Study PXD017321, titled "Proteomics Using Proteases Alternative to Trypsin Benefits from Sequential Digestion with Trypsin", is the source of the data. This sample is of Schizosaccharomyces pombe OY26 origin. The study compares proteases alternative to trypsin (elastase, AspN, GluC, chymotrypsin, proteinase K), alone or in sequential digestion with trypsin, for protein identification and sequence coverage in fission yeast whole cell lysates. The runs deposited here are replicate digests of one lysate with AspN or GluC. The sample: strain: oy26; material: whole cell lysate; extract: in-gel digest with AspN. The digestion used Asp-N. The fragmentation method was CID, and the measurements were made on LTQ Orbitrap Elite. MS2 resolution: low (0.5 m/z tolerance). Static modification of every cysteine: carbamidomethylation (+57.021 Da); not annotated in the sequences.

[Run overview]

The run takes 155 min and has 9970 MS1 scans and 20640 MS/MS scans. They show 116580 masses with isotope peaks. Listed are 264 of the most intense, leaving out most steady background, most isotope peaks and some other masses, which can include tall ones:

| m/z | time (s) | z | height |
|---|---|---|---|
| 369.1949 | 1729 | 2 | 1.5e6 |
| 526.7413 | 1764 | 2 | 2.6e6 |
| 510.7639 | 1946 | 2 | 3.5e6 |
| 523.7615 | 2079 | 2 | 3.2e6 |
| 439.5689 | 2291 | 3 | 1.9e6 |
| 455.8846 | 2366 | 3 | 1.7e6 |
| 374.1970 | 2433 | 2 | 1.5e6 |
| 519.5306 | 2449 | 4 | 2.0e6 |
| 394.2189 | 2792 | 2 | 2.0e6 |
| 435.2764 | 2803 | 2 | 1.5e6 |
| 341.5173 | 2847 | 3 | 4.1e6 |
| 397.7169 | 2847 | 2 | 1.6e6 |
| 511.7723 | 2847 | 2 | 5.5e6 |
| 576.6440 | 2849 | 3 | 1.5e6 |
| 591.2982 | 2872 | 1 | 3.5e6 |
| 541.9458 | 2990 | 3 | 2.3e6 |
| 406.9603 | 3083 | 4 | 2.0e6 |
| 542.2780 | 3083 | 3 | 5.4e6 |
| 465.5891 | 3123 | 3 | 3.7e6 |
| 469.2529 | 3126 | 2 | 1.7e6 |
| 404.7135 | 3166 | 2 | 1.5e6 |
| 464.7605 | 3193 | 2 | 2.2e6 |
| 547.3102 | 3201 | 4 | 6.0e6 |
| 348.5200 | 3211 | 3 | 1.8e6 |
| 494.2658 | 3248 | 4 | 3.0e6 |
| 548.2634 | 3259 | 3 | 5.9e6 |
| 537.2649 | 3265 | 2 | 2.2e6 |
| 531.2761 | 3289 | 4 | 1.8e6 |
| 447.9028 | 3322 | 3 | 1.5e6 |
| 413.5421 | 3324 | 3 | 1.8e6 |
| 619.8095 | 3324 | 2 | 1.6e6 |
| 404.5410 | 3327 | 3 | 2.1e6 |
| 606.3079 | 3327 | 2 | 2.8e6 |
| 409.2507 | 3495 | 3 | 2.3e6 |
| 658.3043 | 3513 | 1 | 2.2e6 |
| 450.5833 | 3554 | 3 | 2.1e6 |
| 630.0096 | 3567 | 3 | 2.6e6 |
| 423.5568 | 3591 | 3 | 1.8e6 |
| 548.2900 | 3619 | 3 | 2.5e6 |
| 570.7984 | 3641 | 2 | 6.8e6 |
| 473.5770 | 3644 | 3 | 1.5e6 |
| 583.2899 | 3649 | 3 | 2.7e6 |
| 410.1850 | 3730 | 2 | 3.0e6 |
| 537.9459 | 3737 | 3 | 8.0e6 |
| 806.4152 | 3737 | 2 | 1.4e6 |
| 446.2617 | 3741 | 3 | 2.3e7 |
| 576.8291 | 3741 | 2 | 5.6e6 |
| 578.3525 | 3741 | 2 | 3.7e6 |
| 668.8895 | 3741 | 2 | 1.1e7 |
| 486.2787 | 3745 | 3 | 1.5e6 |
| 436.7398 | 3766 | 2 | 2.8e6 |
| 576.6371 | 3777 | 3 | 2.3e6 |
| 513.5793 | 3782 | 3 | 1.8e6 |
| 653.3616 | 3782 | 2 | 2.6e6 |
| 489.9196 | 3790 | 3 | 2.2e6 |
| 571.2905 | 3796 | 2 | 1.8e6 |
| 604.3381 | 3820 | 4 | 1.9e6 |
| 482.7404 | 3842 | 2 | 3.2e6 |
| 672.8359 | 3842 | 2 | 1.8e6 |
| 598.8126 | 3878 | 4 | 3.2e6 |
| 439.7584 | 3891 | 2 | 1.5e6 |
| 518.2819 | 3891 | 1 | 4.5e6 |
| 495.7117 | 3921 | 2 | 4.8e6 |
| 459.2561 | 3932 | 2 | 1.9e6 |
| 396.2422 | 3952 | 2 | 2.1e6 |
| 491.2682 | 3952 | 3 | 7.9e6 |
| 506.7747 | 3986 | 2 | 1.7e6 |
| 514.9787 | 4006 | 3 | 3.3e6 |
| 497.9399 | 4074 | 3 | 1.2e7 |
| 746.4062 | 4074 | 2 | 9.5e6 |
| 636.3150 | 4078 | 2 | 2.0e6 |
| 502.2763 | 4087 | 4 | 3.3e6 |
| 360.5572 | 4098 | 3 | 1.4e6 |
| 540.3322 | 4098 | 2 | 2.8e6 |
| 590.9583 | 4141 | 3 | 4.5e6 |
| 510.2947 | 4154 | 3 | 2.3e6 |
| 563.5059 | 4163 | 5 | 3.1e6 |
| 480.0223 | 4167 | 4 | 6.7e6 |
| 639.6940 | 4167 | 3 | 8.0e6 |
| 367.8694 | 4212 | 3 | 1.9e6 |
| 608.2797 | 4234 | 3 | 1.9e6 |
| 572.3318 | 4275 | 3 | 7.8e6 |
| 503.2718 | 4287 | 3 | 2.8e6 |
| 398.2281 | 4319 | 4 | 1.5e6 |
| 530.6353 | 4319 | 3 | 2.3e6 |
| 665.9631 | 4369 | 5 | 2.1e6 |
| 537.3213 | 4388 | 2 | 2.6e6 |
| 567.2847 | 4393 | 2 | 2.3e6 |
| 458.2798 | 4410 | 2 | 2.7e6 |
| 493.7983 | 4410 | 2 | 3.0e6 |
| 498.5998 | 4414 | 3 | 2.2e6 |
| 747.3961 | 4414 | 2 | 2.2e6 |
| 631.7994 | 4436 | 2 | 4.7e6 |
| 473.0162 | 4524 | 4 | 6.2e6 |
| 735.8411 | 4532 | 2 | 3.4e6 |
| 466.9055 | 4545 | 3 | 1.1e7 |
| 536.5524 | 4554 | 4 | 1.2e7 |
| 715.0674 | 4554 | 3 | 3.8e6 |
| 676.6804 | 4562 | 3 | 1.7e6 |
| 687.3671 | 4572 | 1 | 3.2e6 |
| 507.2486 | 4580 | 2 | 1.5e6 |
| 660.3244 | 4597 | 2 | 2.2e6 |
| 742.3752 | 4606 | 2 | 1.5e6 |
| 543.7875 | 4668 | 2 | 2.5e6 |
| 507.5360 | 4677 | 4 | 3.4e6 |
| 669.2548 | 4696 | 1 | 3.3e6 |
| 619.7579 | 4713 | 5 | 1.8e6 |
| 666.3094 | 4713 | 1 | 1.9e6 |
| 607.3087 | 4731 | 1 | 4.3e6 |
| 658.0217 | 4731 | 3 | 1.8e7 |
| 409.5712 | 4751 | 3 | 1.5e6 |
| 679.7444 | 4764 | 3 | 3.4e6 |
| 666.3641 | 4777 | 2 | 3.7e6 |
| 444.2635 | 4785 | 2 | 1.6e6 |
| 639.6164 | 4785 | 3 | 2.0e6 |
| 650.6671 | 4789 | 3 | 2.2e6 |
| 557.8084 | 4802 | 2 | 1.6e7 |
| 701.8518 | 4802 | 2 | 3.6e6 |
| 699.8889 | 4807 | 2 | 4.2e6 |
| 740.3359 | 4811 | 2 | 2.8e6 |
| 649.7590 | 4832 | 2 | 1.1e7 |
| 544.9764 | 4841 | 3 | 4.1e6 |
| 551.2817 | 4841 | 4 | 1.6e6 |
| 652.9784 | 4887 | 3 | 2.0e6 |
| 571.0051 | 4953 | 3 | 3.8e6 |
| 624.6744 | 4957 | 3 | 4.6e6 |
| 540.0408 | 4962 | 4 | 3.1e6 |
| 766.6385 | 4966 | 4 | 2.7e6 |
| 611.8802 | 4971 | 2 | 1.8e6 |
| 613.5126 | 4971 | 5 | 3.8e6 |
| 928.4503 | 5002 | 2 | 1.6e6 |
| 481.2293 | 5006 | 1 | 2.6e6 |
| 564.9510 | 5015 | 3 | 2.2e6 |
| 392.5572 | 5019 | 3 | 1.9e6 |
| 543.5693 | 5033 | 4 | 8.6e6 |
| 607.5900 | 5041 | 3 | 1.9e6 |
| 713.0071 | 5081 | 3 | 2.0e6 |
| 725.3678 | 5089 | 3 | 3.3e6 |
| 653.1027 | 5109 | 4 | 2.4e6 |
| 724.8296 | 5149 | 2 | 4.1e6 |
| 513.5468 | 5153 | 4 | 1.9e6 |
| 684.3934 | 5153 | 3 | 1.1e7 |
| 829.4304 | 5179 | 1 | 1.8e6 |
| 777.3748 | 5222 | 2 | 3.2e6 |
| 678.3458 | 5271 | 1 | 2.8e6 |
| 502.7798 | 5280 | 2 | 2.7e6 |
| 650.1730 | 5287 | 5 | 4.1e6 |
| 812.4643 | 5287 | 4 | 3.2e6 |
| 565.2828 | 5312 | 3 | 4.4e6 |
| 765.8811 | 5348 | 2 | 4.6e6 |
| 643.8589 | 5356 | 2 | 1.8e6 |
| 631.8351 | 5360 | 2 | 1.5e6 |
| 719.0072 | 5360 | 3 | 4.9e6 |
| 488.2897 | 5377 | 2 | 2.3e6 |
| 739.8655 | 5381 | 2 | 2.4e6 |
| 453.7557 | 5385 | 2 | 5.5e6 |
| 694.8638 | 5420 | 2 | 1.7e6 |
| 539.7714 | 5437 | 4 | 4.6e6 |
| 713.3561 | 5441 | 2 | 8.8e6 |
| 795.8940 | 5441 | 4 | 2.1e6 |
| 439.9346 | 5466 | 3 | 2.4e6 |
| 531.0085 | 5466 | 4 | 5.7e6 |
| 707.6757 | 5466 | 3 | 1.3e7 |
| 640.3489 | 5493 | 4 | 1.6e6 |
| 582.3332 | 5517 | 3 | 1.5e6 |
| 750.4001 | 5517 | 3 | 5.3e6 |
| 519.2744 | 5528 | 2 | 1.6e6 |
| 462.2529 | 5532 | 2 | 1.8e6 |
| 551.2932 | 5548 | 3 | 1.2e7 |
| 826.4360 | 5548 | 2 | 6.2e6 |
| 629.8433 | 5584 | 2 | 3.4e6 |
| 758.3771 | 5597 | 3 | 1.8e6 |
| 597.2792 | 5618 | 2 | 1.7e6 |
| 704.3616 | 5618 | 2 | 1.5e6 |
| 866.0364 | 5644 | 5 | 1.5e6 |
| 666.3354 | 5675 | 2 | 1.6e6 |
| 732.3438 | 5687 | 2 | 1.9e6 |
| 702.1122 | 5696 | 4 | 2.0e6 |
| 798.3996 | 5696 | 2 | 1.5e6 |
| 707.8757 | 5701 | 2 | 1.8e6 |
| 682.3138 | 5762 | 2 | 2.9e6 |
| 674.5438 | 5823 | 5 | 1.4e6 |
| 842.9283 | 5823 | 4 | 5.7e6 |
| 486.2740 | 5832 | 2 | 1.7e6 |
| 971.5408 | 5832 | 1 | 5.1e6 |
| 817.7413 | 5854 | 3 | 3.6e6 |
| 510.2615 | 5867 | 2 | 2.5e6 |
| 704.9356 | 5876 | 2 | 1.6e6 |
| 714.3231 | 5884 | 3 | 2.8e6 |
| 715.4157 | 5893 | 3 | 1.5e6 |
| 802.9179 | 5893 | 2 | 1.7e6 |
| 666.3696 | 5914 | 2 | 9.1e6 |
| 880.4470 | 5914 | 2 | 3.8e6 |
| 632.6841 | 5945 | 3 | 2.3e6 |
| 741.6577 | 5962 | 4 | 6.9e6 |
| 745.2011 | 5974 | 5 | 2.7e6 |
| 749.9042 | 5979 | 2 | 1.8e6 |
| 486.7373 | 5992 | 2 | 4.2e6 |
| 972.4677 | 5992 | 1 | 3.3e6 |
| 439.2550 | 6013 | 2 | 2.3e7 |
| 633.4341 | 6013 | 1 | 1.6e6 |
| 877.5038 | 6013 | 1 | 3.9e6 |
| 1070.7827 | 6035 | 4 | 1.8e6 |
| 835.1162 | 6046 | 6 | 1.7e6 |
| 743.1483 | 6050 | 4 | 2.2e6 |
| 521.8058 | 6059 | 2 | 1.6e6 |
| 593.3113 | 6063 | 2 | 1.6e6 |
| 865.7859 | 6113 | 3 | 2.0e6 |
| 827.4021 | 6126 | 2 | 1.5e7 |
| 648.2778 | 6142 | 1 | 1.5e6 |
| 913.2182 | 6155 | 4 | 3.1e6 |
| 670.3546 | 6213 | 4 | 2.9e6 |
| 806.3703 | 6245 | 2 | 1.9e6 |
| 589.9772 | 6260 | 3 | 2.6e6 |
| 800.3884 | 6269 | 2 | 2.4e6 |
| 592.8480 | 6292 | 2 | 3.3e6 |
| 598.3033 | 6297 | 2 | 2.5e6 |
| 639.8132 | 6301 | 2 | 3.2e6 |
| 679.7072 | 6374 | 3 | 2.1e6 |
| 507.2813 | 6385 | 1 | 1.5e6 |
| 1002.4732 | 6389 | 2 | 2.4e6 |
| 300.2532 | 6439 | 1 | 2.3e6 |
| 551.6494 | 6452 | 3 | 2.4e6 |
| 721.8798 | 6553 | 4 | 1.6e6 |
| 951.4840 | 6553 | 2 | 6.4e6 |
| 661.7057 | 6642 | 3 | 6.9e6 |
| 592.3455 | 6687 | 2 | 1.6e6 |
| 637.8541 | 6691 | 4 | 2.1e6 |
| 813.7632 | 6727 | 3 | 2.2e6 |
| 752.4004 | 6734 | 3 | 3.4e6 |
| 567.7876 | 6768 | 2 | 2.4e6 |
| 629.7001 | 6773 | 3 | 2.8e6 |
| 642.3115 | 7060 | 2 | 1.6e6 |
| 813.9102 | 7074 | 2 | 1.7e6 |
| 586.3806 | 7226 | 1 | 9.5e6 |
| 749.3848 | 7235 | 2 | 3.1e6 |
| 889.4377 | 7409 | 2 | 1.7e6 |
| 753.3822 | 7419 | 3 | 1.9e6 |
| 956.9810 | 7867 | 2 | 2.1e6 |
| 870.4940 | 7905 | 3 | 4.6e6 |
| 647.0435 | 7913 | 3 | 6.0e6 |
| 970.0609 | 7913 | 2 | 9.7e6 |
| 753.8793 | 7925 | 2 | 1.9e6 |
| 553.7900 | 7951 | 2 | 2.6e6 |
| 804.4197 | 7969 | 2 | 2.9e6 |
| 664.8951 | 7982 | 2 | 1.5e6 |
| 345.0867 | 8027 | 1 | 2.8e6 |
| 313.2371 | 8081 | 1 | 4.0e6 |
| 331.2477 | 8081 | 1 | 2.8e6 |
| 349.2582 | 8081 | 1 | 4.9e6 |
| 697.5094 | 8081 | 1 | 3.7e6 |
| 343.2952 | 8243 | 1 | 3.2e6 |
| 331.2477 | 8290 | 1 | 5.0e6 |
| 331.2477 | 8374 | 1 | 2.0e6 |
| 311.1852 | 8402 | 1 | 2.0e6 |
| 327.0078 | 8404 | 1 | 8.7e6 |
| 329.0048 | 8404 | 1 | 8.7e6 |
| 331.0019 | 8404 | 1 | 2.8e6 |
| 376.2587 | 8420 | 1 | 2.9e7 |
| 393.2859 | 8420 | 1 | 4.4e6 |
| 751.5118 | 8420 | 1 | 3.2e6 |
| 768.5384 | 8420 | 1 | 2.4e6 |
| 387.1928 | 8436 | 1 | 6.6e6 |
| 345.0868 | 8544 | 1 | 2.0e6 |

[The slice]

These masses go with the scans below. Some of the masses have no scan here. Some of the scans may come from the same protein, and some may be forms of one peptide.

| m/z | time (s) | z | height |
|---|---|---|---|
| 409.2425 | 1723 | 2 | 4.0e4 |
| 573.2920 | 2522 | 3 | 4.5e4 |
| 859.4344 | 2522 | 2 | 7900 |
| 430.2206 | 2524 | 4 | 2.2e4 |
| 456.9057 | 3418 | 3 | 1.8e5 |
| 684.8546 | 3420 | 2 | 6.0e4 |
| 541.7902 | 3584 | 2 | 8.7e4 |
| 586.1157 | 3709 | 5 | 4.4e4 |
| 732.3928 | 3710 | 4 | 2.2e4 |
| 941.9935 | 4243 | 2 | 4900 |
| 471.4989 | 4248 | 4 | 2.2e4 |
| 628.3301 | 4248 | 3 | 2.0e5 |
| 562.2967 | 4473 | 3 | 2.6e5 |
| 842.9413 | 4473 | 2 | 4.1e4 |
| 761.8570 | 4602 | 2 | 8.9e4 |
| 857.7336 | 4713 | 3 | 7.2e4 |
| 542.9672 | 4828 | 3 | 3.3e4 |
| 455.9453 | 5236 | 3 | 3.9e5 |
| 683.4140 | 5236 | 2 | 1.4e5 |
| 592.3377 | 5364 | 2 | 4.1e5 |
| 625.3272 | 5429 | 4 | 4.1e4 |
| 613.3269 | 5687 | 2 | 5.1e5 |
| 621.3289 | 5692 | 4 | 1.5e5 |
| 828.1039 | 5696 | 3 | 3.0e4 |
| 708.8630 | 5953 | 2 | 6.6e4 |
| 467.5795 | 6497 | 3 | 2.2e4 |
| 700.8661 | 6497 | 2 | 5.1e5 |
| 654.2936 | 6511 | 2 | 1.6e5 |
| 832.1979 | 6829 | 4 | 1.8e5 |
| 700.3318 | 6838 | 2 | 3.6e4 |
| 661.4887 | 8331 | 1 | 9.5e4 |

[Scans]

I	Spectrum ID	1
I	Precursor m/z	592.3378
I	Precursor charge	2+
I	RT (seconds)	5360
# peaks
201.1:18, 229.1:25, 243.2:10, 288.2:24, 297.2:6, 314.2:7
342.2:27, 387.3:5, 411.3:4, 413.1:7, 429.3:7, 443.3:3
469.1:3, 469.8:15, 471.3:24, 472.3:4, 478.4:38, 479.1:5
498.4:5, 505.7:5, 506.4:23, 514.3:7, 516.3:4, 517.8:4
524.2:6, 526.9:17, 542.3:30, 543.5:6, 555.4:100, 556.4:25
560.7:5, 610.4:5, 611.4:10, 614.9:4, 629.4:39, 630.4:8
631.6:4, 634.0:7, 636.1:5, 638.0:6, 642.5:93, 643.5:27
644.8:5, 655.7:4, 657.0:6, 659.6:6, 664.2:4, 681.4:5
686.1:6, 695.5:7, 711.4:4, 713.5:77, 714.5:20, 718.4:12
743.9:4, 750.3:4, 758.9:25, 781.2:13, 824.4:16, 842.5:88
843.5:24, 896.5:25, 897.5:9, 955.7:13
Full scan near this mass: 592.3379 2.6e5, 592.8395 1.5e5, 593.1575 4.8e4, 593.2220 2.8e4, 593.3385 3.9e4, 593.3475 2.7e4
Sequences that fit:
#1 DLIEASPAVRL (prob. 0.99)
Ions assigned:
a2 201.1
b2 229.1
y2 288.2
a3 314.2
b3 342.2
y3 387.3
a4 443.3
b4 471.3
b4 13C 472.3
y9^2 478.4
a5 514.3
b5-H2O 524.2
b10^2 526.9
b5 542.3
b5 13C 543.5
y5 555.4
y5 13C 556.4
b6-H2O 611.4
b6 629.4
b6 13C 630.4
y6 642.5
y6 13C 643.5
y7-H2O 695.5
y7 713.5
y7 13C 714.5
y8-H2O 824.4
y8 842.5
y8 13C 843.5
b9 896.5
b9 13C 897.5
y9 955.7

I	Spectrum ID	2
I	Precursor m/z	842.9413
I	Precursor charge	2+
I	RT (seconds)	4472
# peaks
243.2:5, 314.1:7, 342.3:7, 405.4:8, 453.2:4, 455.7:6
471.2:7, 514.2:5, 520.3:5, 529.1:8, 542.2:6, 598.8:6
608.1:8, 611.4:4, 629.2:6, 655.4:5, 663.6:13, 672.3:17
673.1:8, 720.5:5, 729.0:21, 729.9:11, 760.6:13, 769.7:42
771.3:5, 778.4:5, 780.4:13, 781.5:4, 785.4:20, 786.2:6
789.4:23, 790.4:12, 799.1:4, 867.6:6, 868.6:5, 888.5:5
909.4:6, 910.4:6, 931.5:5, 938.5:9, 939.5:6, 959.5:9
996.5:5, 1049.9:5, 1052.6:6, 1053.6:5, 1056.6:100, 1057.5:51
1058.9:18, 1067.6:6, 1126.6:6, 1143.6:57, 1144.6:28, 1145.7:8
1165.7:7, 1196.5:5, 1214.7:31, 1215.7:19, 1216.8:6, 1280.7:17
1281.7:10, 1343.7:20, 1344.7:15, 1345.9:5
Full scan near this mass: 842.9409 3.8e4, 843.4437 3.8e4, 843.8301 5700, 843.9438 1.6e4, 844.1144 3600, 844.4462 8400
Against scan 1, the neutral mass is about 501.21 Da heavier. Shared peaks include that scan's b3, b4, b5 and b6. Shifted by that mass: scan 1's y2 to 789.4 (y6 here), y3 to 888.5 (y7 here), y5 to 1056.6 (y9 here), y6 to 1143.6 (y10 here), y7 to 1214.7 (y11 here).
Sequences that fit:
#1 DLIEASPAVRLDKEE (prob. 0.99)
Ions assigned:
b3 342.3
b4-H2O 453.2
b4 471.2
a5 514.2
y4 520.3
b5 542.2
b6-H2O 611.4
b6 629.2
y12-H2O^2 663.6
y12^2 672.3
y13^2 729.0
b14-H2O^2 760.6
b14^2 769.7
y14^2 785.4
y6 789.4
y6 13C 790.4
y7 888.5
y8 959.5
b10 1052.6
y9 1056.6
y9 13C 1057.5
y10-NH3 1126.6
y10 1143.6
y10 13C 1144.6
b11 1165.7
y11 1214.7
y11 13C 1215.7
b12 1280.7
b12 13C 1281.7
y12 1343.7
y12 13C 1344.7

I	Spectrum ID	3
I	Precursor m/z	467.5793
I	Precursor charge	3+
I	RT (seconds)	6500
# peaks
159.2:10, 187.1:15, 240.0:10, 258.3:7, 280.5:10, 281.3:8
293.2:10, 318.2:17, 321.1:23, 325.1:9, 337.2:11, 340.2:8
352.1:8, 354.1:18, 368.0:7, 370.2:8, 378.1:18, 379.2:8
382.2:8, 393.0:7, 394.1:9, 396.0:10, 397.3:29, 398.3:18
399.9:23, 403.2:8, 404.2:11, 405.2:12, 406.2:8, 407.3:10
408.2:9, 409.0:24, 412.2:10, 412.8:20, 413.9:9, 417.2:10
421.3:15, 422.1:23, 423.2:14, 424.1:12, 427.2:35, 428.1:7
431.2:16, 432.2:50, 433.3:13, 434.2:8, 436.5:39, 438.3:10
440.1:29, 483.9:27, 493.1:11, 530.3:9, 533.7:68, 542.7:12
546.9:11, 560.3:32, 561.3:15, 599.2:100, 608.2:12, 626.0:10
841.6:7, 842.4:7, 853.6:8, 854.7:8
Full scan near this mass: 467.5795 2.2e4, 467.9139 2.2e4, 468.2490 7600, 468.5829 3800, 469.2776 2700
Sequences that fit:
#1 DAMVIPTLYGALH (prob. 0.99)
Ions assigned:
a2 159.2
b2 187.1
b3 318.2
y6^2 337.2
y3 340.2
y4 397.3
b4 417.2
b8^2 421.3
y8^2 436.5
y9^2 493.1
b5 530.3
y10^2 542.7
y5 560.3
y5 13C 561.3
y11^2 608.2
b8 841.6

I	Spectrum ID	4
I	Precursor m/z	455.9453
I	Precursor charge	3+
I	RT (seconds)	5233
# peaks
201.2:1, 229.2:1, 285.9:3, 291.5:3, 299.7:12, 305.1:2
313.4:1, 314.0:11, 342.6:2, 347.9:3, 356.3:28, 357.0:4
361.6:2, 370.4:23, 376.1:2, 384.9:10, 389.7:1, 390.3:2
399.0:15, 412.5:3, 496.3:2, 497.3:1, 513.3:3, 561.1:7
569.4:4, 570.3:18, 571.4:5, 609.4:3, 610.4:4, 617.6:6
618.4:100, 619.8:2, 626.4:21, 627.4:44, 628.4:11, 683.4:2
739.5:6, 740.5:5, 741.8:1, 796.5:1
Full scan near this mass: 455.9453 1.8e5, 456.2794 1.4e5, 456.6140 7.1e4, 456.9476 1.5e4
Sequences that fit:
#1 DIRQLIGPKVNL (prob. 0.99)
Ions assigned:
y5^2 285.9
b5^2 or y6^2 314.0
b6^2 370.4
b7^2 399.0
b4-NH3 496.3
b4 513.3
y10^2 569.4
y5 570.3
y5 13C 571.4
y6-NH3 610.4
b11^2 618.4
b5 626.4
y6 627.4
y6 13C 628.4
b6 739.5
b7 796.5

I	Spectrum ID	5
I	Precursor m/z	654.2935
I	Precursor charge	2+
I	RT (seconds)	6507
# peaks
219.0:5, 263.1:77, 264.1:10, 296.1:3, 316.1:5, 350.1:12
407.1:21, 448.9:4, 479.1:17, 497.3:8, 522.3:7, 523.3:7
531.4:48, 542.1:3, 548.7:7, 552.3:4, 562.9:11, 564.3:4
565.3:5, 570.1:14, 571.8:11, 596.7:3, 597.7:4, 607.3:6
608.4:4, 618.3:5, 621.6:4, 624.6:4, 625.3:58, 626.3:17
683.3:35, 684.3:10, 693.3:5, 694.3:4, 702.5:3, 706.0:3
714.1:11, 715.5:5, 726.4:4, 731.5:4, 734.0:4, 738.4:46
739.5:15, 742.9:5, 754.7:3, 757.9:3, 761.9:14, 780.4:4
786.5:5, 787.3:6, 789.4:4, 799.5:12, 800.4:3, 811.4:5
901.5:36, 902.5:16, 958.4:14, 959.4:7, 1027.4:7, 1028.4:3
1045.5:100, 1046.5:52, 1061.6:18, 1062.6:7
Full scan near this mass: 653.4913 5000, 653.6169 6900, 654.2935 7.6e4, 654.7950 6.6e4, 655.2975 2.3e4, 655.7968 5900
Sequences that fit:
#1 DMCYLKFSPF (prob. 0.99)
Ions assigned:
y2 263.1
y3 350.1
b3 407.1
y4-H2O 479.1
y4 497.3
y8^2 531.4
b9-H2O^2 562.9
b4 570.1
b9^2 571.8
y5-H2O 607.3
y5 625.3
y5 13C 626.3
b5 683.3
b5 13C 684.3
y6 738.4
y6 13C 739.5
b6 811.4
y7 901.5
y7 13C 902.5
b7 958.4
b7 13C 959.4
b8-H2O 1027.4
b8 1045.5
b8 13C 1046.5
y8 1061.6
y8 13C 1062.6

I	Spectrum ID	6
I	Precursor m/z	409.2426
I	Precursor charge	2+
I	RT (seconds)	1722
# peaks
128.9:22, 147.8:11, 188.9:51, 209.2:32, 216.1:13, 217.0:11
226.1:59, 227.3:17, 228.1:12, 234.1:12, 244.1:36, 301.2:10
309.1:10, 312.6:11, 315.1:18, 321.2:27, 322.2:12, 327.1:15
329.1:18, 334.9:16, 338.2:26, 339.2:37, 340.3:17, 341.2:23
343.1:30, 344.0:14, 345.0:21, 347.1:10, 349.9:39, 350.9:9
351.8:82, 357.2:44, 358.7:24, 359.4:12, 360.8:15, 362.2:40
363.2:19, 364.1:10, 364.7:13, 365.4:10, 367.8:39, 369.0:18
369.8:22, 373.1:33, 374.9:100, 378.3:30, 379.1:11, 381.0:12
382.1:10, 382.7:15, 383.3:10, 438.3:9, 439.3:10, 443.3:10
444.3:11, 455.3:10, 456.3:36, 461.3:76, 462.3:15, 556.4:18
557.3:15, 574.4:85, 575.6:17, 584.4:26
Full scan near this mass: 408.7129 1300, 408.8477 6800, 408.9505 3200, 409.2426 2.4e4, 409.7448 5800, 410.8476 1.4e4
Sequences that fit:
#1 DKLVKNT (prob. 0.99)
Ions assigned:
a2 or y2-H2O 216.1
b2-H2O 226.1
y2 234.1
b2 244.1
b3-H2O 339.2
b6^2 349.9
y6^2 351.8
b3 357.2
y3 362.2
b4-NH3 439.3
y4-H2O 443.3
y4-NH3 444.3
b4 456.3
y4 461.3
y4 13C 462.3
y5-H2O or a5 556.4
y5 574.4
y5 13C 575.6
b5 584.4

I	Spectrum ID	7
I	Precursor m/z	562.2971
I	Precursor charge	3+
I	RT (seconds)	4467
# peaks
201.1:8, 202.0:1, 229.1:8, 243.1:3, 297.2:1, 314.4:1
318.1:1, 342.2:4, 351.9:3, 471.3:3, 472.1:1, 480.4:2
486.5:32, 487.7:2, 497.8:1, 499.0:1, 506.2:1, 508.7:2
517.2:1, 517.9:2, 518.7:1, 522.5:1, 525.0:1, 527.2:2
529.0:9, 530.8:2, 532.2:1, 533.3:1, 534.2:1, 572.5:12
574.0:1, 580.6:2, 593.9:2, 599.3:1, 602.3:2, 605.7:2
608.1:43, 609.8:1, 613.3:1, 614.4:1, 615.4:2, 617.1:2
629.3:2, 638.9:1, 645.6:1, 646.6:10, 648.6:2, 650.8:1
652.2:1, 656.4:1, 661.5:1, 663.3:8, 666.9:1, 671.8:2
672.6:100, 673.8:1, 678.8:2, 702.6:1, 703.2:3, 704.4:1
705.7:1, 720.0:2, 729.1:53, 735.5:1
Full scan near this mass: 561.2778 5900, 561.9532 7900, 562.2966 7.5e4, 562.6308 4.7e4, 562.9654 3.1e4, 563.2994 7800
The same neutral mass as scan 2, in a different charge state and at about the same time. Shared peaks include scan 2's b3, b4, y12^2 and y13^2.
Sequences that fit:
#1 DLIEASPAVRLDKEE (prob. 0.99)
Ions assigned:
a2 201.1
b2 229.1
b3 342.2
b4 471.3
b4 13C 472.1
y8^2 480.4
y13^3 486.5
b10^2 527.2
y9^2 529.0
y10^2 572.5
y11^2 608.1
y12-H2O^2 663.3
y12^2 672.6
y13^2 729.1

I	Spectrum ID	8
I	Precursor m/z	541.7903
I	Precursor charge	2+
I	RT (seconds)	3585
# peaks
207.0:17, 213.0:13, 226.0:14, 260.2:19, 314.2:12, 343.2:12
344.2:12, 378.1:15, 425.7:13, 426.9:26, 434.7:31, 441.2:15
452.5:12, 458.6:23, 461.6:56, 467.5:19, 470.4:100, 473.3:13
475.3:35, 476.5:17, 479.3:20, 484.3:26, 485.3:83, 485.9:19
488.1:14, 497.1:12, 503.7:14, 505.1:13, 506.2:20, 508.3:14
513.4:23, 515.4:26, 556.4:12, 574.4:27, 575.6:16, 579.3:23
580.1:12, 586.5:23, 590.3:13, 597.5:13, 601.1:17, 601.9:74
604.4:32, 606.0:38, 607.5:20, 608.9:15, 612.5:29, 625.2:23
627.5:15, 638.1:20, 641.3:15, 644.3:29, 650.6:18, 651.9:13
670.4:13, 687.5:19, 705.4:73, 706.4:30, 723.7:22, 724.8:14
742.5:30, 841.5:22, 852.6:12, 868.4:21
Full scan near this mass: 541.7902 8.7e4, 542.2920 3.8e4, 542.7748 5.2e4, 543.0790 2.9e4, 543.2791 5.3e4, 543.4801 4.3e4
Sequences that fit:
#1 (ac)-TSFTESKKL (prob. 0.99)
Ions assigned:
b2-H2O 213.0
y2 260.2
b3 378.1
y7^2 426.9
y8^2 470.4
y4 475.3
b4 479.3
b5-H2O 590.3
y5 604.4
y6 705.4
y6 13C 706.4
y7 852.6

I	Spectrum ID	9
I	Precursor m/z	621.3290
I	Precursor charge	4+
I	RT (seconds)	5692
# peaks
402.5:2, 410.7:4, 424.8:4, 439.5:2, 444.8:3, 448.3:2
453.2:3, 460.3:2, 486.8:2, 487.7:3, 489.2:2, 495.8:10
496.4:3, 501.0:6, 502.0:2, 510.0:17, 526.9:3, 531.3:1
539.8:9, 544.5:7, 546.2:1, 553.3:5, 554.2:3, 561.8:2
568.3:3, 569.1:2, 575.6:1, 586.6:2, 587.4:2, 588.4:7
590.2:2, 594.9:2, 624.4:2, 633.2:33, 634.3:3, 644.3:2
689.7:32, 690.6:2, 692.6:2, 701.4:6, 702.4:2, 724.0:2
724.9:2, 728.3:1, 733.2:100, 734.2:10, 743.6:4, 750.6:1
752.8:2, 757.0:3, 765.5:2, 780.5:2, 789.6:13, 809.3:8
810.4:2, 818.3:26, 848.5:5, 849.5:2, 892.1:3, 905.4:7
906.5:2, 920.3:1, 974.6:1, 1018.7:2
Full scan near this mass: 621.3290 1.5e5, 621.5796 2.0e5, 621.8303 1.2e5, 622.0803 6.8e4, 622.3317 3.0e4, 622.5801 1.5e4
Sequences that fit:
#1 DVRCLGFGLSLERPTMIKYGVA (prob. 0.99)
Ions assigned:
b7^2 424.8
b9^2 510.0
y15-H2O^3 539.8
y11^2 633.2
y12^2 689.7
b6 701.4
b6 13C 702.4
y13^2 733.2
y14^2 789.6
y15^2 818.3
b7 848.5
b7 13C 849.5
b8 905.4
b8 13C 906.5

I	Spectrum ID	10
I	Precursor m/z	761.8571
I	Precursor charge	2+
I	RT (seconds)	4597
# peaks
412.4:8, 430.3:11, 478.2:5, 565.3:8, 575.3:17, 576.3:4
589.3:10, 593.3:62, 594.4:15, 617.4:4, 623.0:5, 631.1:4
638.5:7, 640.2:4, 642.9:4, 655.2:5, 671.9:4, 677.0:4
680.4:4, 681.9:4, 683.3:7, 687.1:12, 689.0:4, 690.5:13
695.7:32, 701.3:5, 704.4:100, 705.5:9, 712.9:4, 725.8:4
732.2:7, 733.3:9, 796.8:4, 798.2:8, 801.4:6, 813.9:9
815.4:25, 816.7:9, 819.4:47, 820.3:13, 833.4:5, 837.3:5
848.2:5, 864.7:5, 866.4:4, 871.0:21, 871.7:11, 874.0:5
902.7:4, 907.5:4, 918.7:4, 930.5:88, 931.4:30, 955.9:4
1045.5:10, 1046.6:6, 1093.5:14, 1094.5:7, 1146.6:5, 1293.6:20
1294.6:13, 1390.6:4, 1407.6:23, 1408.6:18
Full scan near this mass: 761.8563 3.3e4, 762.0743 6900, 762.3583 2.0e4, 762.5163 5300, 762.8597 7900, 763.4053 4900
Sequences that fit:
#1 DSKVYPEPETFNP (prob. 0.98)
Ions assigned:
b4-H2O 412.4
b4 430.3
y4 478.2
a5 565.3
b5-H2O 575.3
y5-H2O 589.3
b5 593.3
b5 13C 594.4
b6 690.5
y6 704.4
y6 13C 705.5
b7-H2O 801.4
y7-H2O 815.4
b7 819.4
b7 13C 820.3
y7 833.4
y8 930.5
y8 13C 931.4
b9 1045.5
b9 13C 1046.6
y9 1093.5
y9 13C 1094.5
b10 1146.6
b11 1293.6
b11 13C 1294.6
y12 or b12 1407.6

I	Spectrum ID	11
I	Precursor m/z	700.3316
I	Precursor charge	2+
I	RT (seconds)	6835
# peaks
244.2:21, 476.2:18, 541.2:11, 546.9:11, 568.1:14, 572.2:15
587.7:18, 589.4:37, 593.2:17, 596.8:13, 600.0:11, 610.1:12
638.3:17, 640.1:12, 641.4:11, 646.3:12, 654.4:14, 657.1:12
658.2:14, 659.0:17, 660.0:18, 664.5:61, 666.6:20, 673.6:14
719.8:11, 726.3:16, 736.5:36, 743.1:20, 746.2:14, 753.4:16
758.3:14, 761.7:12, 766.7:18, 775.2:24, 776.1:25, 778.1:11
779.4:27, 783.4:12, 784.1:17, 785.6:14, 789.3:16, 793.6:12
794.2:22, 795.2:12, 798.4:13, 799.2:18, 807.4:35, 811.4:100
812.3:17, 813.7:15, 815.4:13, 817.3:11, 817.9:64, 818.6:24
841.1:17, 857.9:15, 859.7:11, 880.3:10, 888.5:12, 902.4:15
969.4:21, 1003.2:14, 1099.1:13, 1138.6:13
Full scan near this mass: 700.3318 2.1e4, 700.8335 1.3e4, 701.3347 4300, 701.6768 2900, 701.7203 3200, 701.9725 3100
Sequences that fit:
#1 DTQMIFATTFPQ (prob. 0.90)
Ions assigned:
y2 244.2
b4 476.2
b5-NH3 572.2
b5 589.4
y5 593.2
y6 664.5
b6 736.5
b7-H2O 789.3
b7 807.4
y7 811.4
y7 13C 812.3
b10-H2O 1138.6

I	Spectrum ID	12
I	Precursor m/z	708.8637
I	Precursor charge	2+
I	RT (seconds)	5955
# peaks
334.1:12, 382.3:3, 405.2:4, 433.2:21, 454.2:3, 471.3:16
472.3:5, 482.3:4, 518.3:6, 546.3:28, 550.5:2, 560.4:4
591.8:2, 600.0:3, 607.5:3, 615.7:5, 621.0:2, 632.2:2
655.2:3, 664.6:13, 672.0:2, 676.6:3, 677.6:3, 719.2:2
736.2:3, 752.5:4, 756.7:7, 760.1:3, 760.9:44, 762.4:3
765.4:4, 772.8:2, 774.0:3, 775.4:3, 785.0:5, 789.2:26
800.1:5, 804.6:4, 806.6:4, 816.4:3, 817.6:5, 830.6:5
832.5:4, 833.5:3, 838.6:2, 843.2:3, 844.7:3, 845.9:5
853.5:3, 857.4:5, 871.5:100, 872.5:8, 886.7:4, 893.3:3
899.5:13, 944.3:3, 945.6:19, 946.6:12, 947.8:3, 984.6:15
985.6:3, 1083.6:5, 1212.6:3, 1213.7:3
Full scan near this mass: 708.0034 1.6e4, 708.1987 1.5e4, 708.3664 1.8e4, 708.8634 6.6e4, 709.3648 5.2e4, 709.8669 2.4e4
Compared with scan 3, the neutral mass is about 16.00 Da heavier. Shared peaks include that scan's y5. Shifted by that mass: scan 3's b3 to 334.1, b4 to 433.2, b5 to 546.3, b8 to 857.4.
Sequences that fit:
#1 DAM(ox)VIPTLYGALH (prob. 0.99)
Ions assigned:
b3 334.1
a4 405.2
b4 433.2
a5 518.3
b5 546.3
y5 560.4
y8-H2O 853.5
b8 857.4
y8 871.5
y8 13C 872.5
y9 984.6
y9 13C 985.6
y10 1083.6
y11-H2O 1212.6
y11-H2O 13C 1213.7

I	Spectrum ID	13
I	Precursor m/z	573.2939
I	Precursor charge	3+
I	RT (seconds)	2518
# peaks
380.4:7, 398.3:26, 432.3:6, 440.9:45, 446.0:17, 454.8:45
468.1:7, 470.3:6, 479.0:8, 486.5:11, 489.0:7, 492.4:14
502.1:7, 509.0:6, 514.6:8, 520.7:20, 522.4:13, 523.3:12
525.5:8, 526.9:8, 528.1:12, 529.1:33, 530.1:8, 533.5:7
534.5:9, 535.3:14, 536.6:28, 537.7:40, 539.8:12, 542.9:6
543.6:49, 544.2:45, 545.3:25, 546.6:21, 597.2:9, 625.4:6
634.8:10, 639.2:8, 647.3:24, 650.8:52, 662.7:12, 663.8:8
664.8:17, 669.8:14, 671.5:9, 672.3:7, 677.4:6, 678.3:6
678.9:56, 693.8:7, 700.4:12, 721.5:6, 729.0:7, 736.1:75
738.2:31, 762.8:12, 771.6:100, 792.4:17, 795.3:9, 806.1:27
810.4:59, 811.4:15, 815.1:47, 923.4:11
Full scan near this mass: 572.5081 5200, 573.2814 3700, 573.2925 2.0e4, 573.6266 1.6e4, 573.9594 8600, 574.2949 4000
Sequences that fit:
#1 DQHSKQAIYTRAAASA (prob. 0.99)
Ions assigned:
b7^2 398.3
b8^2 454.8
b4 468.1
y14^3 492.4
b9^2 536.6
y7 647.3
b11^2 664.8
y13^2 669.8
b12^2 700.4
b13^2 736.1
y14^2 738.2
b14^2 771.6
b7 795.3
b15-H2O^2 806.1
y8 810.4
y8 13C 811.4
b15^2 815.1
y9 923.4

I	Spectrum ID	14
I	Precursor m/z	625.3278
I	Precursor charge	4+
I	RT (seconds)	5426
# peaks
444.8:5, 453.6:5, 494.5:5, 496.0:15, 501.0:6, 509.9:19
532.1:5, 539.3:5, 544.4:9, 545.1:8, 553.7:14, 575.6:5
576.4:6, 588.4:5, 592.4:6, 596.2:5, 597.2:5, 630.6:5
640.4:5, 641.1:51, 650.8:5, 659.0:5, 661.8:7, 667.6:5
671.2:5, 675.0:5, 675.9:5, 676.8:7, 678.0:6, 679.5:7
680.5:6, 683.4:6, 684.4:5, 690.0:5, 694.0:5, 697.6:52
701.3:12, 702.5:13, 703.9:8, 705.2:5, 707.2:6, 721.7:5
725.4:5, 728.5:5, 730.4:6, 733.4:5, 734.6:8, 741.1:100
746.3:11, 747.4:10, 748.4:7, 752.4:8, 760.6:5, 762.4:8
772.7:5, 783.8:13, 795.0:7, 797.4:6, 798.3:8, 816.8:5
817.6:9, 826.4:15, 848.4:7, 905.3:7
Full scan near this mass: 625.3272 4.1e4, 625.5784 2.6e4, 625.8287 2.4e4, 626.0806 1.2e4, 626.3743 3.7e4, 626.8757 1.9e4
Compared with scan 9, this peptide measures about 16.00 Da heavier. The peaks in common include scan 9's b6, b7 and b9^2. Shifted by that mass, divided by the ion's charge: scan 9's y11^2 to 641.1, y12^2 to 697.6, y13^2 to 741.1, y15^2 to 826.4.
Sequences that fit:
#1 DVRCLGFGLSLERPTM(ox)IKYGVA (prob. 0.99)
Ions assigned:
b9^2 509.9
b10^2 553.7
y11^2 641.1
y12^2 697.6
b6 701.3
y13^2 741.1
y20^3 762.4
y15^2 826.4
b7 848.4

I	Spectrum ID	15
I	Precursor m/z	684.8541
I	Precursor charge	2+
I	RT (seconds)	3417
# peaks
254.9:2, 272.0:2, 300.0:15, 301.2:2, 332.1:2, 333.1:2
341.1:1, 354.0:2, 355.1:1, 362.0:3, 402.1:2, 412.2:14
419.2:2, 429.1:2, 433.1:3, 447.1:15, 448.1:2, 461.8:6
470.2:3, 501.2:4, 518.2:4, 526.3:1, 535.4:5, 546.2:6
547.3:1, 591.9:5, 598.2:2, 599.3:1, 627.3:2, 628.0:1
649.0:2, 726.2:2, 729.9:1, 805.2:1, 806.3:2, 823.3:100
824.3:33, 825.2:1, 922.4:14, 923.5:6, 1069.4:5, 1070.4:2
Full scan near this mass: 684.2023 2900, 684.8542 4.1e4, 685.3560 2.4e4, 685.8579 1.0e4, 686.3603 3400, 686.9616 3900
Sequences that fit:
#1 DALFVPQQHSAR (prob. 0.99)
Ions assigned:
b3 300.0
y7^2 412.2
a4 419.2
b4-H2O 429.1
b4 447.1
b4 13C 448.1
y8^2 461.8
y4 470.2
a5 518.2
y9^2 535.4
b5 546.2
b5 13C 547.3
y10^2 591.9
y5 598.2
y5 13C 599.3
y11^2 627.3
y7 823.3
y7 13C 824.3
y8 922.4
y8 13C 923.5
y9 1069.4
y9 13C 1070.4

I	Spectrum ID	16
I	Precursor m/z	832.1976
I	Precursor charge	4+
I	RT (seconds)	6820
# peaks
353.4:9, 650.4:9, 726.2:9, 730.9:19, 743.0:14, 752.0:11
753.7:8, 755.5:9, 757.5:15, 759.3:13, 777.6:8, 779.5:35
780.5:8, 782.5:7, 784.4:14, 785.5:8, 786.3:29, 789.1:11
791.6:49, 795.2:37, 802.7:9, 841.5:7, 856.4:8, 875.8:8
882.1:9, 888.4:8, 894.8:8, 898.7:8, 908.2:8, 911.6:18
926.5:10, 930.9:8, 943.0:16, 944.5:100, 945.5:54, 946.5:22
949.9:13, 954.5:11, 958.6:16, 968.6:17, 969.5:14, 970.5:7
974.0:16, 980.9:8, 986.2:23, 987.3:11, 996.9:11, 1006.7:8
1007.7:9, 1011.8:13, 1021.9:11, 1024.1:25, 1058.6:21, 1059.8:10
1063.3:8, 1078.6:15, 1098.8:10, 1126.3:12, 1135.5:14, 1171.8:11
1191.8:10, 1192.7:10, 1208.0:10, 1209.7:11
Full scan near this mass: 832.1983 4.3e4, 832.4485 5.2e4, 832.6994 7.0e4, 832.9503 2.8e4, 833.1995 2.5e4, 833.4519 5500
Sequences that fit:
#1 (ac)-SKLEALQVFLLEKLNEKNEIPNTSHLEF (prob. 0.90)
Ions assigned:
y13^2 779.5
b20^3 795.2
b8 911.6
y8-H2O 926.5
y8 944.5
y8 13C 945.5
b16^2 949.9
y25^3 986.2
y17^2 1021.9
b9 1058.6
b9 13C 1059.8
y18^2 1078.6
b19^2 1135.5
b10 1171.8
b20^2 1191.8
y20^2 1208.0

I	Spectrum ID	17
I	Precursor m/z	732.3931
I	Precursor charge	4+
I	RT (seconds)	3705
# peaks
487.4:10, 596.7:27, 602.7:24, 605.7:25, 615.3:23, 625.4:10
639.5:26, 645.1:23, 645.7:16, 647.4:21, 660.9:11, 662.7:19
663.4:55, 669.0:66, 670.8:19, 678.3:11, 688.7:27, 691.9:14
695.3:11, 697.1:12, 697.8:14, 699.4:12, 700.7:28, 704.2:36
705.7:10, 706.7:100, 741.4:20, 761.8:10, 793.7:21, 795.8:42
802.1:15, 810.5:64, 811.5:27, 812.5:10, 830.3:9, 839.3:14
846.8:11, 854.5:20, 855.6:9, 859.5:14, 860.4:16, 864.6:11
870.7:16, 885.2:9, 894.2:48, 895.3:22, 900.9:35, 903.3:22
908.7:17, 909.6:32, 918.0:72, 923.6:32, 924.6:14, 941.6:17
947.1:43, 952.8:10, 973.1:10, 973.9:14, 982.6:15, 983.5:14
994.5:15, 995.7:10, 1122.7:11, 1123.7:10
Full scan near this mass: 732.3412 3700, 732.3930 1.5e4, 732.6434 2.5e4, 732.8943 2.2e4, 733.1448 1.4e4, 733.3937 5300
Relative to scan 13, the neutral mass is about 1208.68 Da heavier. Shared peaks include that scan's y7, y8 and y9.
Sequences that fit:
#1 DLAERGVIQKVDQHSKQAIYTRAAASA (prob. 0.99)
Ions assigned:
y7 647.4
b18^3 669.0
b19^3 706.7
b7 741.4
b14^2 795.8
y15^2 802.1
y8 810.5
y8 13C 811.5
b15^2 839.3
b8 854.5
b8 13C 855.6
y16^2 859.5
b24^3 or b16-H2O^2 894.2
b16^2 903.3
b25^3 918.0
y9 923.6
y9 13C 924.6
y18^2 973.1
b9 982.6
y10 994.5
y10 13C 995.7
y11 1122.7
y11 13C 1123.7

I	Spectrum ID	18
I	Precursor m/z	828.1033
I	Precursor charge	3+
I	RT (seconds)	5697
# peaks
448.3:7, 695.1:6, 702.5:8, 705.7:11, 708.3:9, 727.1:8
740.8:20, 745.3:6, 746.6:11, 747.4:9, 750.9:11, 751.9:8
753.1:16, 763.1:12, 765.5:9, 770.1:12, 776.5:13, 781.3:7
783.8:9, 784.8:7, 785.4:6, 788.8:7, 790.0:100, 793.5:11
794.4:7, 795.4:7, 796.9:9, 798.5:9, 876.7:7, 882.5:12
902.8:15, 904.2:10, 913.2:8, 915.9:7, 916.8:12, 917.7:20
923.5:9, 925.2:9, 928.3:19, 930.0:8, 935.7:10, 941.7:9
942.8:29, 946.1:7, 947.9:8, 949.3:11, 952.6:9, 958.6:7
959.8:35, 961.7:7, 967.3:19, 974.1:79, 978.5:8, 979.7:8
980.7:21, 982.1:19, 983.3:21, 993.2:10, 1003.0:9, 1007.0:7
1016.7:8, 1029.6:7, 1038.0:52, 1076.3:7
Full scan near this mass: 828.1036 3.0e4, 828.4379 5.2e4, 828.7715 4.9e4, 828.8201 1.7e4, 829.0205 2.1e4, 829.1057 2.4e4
Sequences that fit:
#1 DVRCLGFGLSLERPTMIKYGVA (prob. 0.60)
#2 other (prob. 0.40)
Ions assigned:
y7 781.3
y8 882.5
y9 979.7
b18^2 1038.0

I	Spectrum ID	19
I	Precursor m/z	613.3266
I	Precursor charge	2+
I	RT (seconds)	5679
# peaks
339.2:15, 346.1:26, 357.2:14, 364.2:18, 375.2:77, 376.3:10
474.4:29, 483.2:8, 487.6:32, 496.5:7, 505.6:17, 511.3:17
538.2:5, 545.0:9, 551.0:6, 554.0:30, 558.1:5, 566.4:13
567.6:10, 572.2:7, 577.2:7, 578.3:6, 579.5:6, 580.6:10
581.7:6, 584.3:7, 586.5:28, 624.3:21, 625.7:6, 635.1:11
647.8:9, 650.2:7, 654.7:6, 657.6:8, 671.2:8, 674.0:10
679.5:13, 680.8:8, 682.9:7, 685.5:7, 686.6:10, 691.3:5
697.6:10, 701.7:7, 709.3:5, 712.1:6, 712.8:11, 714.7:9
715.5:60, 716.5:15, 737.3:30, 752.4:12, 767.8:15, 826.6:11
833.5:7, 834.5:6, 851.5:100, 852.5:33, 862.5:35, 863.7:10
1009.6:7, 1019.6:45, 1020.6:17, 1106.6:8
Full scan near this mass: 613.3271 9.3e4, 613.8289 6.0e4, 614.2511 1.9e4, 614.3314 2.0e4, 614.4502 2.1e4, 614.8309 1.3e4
Sequences that fit:
#1 DTFFLKVPAST (prob. 0.99)
Ions assigned:
b3-H2O 346.1
y4-H2O 357.2
b3 364.2
y4 375.2
y4 13C 376.3
y5 474.4
a4 483.2
b4 511.3
b10^2 554.0
y6-H2O 584.3
b5 624.3
y7 715.5
y7 13C 716.5
b6 752.4
b7-H2O 833.5
b7 851.5
b7 13C 852.5
y8 862.5
y8 13C 863.7
y9 1009.6
b9 1019.6
b9 13C 1020.6
b10 1106.6

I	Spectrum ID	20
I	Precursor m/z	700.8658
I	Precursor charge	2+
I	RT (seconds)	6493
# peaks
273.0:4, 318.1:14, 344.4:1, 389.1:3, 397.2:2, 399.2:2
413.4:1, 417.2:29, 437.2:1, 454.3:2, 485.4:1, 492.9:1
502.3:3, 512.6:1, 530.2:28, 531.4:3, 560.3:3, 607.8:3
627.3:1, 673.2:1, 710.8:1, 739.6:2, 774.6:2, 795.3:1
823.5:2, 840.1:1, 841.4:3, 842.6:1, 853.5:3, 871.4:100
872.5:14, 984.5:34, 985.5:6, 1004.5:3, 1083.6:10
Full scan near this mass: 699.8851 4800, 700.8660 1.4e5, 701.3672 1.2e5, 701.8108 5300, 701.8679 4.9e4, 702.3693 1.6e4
Same neutral mass as scan 3, at another charge and at about the same time. Shared peaks include that scan's b3, b4, b5, b8, y4, y5 and y11^2.
Sequences that fit:
#1 DAMVIPTLYGALH (prob. 0.99)
Ions assigned:
b3 318.1
a4 389.1
y4 397.2
b4-H2O 399.2
b4 417.2
a5 502.3
b5 530.2
b5 13C 531.4
y5 560.3
y11^2 607.8
b6 627.3
b8 841.4
b8 13C 842.6
y8-H2O 853.5
y8 871.4
y8 13C 872.5
y9 984.5
y9 13C 985.5
b9 1004.5
y10 1083.6

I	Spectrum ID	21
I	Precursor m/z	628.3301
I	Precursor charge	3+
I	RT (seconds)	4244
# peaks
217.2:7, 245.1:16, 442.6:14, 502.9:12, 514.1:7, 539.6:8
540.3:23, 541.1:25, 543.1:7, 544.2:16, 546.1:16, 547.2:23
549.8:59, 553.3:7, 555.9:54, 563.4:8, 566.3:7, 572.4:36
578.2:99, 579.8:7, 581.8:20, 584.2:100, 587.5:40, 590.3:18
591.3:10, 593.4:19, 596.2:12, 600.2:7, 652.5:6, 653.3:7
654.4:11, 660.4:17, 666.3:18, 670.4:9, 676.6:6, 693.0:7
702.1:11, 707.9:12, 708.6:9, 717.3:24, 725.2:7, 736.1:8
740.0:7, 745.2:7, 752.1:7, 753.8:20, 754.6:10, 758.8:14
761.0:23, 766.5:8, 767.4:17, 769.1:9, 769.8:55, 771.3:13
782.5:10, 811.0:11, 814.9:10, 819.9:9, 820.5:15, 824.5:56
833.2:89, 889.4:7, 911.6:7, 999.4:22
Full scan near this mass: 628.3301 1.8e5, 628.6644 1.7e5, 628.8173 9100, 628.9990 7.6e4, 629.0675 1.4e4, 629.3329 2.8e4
Sequences that fit:
#1 DETPKVLSEIKEHGTIS (prob. 0.99)
Ions assigned:
a2 217.2
b2 245.1
y8^2 442.6
y5 514.1
y15^3 547.2
b5-H2O 553.3
b15^3 555.9
y16^3 590.3
b6-H2O 652.5
b6-NH3 653.3
b6 670.4
b12-H2O^2 676.6
b13^2 753.8
b7-NH3 766.5
y14^2 769.8
y7 771.3
b14^2 782.5
y15^2 819.9
b15^2 833.2
b16^2 889.4
b9 999.4

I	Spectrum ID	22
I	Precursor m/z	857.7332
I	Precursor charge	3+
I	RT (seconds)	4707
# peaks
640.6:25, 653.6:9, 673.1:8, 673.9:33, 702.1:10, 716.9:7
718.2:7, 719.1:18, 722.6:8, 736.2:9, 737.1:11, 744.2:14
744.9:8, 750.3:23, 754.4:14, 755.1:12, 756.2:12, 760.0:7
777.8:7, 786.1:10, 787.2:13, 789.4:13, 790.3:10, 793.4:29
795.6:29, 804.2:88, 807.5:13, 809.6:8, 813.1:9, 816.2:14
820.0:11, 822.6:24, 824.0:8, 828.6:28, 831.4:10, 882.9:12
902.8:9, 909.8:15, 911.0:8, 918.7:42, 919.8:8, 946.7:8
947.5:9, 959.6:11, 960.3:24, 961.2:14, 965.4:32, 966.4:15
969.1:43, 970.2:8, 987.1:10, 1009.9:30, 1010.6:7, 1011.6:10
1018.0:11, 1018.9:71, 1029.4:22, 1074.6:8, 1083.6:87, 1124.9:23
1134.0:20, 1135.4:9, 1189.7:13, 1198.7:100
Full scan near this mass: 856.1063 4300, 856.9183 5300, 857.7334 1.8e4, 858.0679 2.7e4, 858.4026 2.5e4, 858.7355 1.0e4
Sequences that fit:
#1 DWKNSKEAFSNEAVSAATVETESA (prob. 0.90)
Ions assigned:
y7-H2O 718.2
b12^2 719.1
y7 736.2
b13^2 754.4
y8-H2O 789.4
b14^2 804.2
y8 807.5
b16^2 882.9
b17^2 918.7
y10 965.4
y10 13C 966.4
b18^2 969.1
b19^2 1018.9
y12 or y22^2 1135.4

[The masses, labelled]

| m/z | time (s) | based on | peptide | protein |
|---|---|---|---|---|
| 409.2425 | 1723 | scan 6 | DKLVKNT | frs2 |
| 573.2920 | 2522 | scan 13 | DQHSKQAIYTRAAASA | rps2501 |
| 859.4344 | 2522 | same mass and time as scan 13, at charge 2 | DQHSKQAIYTRAAASA | rps2501 |
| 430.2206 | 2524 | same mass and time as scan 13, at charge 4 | DQHSKQAIYTRAAASA | rps2501 |
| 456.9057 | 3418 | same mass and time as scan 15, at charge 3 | DALFVPQQHSAR | frs2 |
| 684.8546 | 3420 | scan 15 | DALFVPQQHSAR | frs2 |
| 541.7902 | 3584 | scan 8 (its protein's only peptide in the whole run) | (ac)-TSFTESKKL | aap1 (rests on one peptide) |
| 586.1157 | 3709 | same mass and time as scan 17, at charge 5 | DLAERGVIQKVDQHSKQAIYTRAAASA | rps2501 |
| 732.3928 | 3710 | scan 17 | DLAERGVIQKVDQHSKQAIYTRAAASA | rps2501 |
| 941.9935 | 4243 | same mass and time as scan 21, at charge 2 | DETPKVLSEIKEHGTIS | frs2 |
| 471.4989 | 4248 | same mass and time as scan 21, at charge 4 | DETPKVLSEIKEHGTIS | frs2 |
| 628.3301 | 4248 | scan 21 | DETPKVLSEIKEHGTIS | frs2 |
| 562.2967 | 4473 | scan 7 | DLIEASPAVRLDKEE | frs2 |
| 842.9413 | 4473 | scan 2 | DLIEASPAVRLDKEE | frs2 |
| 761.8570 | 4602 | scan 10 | DSKVYPEPETFNP | erg5 |
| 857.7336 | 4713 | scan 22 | DWKNSKEAFSNEAVSAATVETESA | erg5 |
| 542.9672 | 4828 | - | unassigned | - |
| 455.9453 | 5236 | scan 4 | DIRQLIGPKVNL | frs2 |
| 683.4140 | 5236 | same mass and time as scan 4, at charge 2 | DIRQLIGPKVNL | frs2 |
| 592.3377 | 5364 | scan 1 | DLIEASPAVRL | frs2 |
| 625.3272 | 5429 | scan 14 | DVRCLGFGLSLERPTM(ox)IKYGVA | frs2 |
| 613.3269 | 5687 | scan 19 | DTFFLKVPAST | frs2 |
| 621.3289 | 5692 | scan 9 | DVRCLGFGLSLERPTMIKYGVA | frs2 |
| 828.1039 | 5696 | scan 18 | DVRCLGFGLSLERPTMIKYGVA (uncertain) | frs2, if the peptide is right |
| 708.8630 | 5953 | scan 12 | DAM(ox)VIPTLYGALH | erg5 |
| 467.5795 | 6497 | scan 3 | DAMVIPTLYGALH | erg5 |
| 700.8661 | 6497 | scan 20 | DAMVIPTLYGALH | erg5 |
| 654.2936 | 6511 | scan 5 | DMCYLKFSPF | erg5 |
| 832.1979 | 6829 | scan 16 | (ac)-SKLEALQVFLLEKLNEKNEIPNTSHLEF | frs2 |
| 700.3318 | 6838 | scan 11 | DTQMIFATTFPQ | erg5 |
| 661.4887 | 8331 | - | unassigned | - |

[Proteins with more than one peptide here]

- Scans 1, 2, 4, 6, 7, 9, 14, 15, 16, 19 and 21: 9 peptides of Phenylalanine--tRNA ligase alpha subunit (frs2, O42870). These scans cover residues 2-29, 123-129, 134-150, 259-270, 274-284 and 451-499 of its 499 residues. Scan 18 may belong here too.
- Scans 3, 5, 10, 11, 12, 20 and 22: 5 peptides of C-22 sterol desaturase ERG5 (erg5, O13820). These scans cover residues 410-435, 493-514 and 520-543 of its 543 residues.
- Scans 13 and 17: 2 peptides of Small ribosomal subunit protein eS25B (rps2501, O74172). These scans cover residues 62-88 of its 88 residues.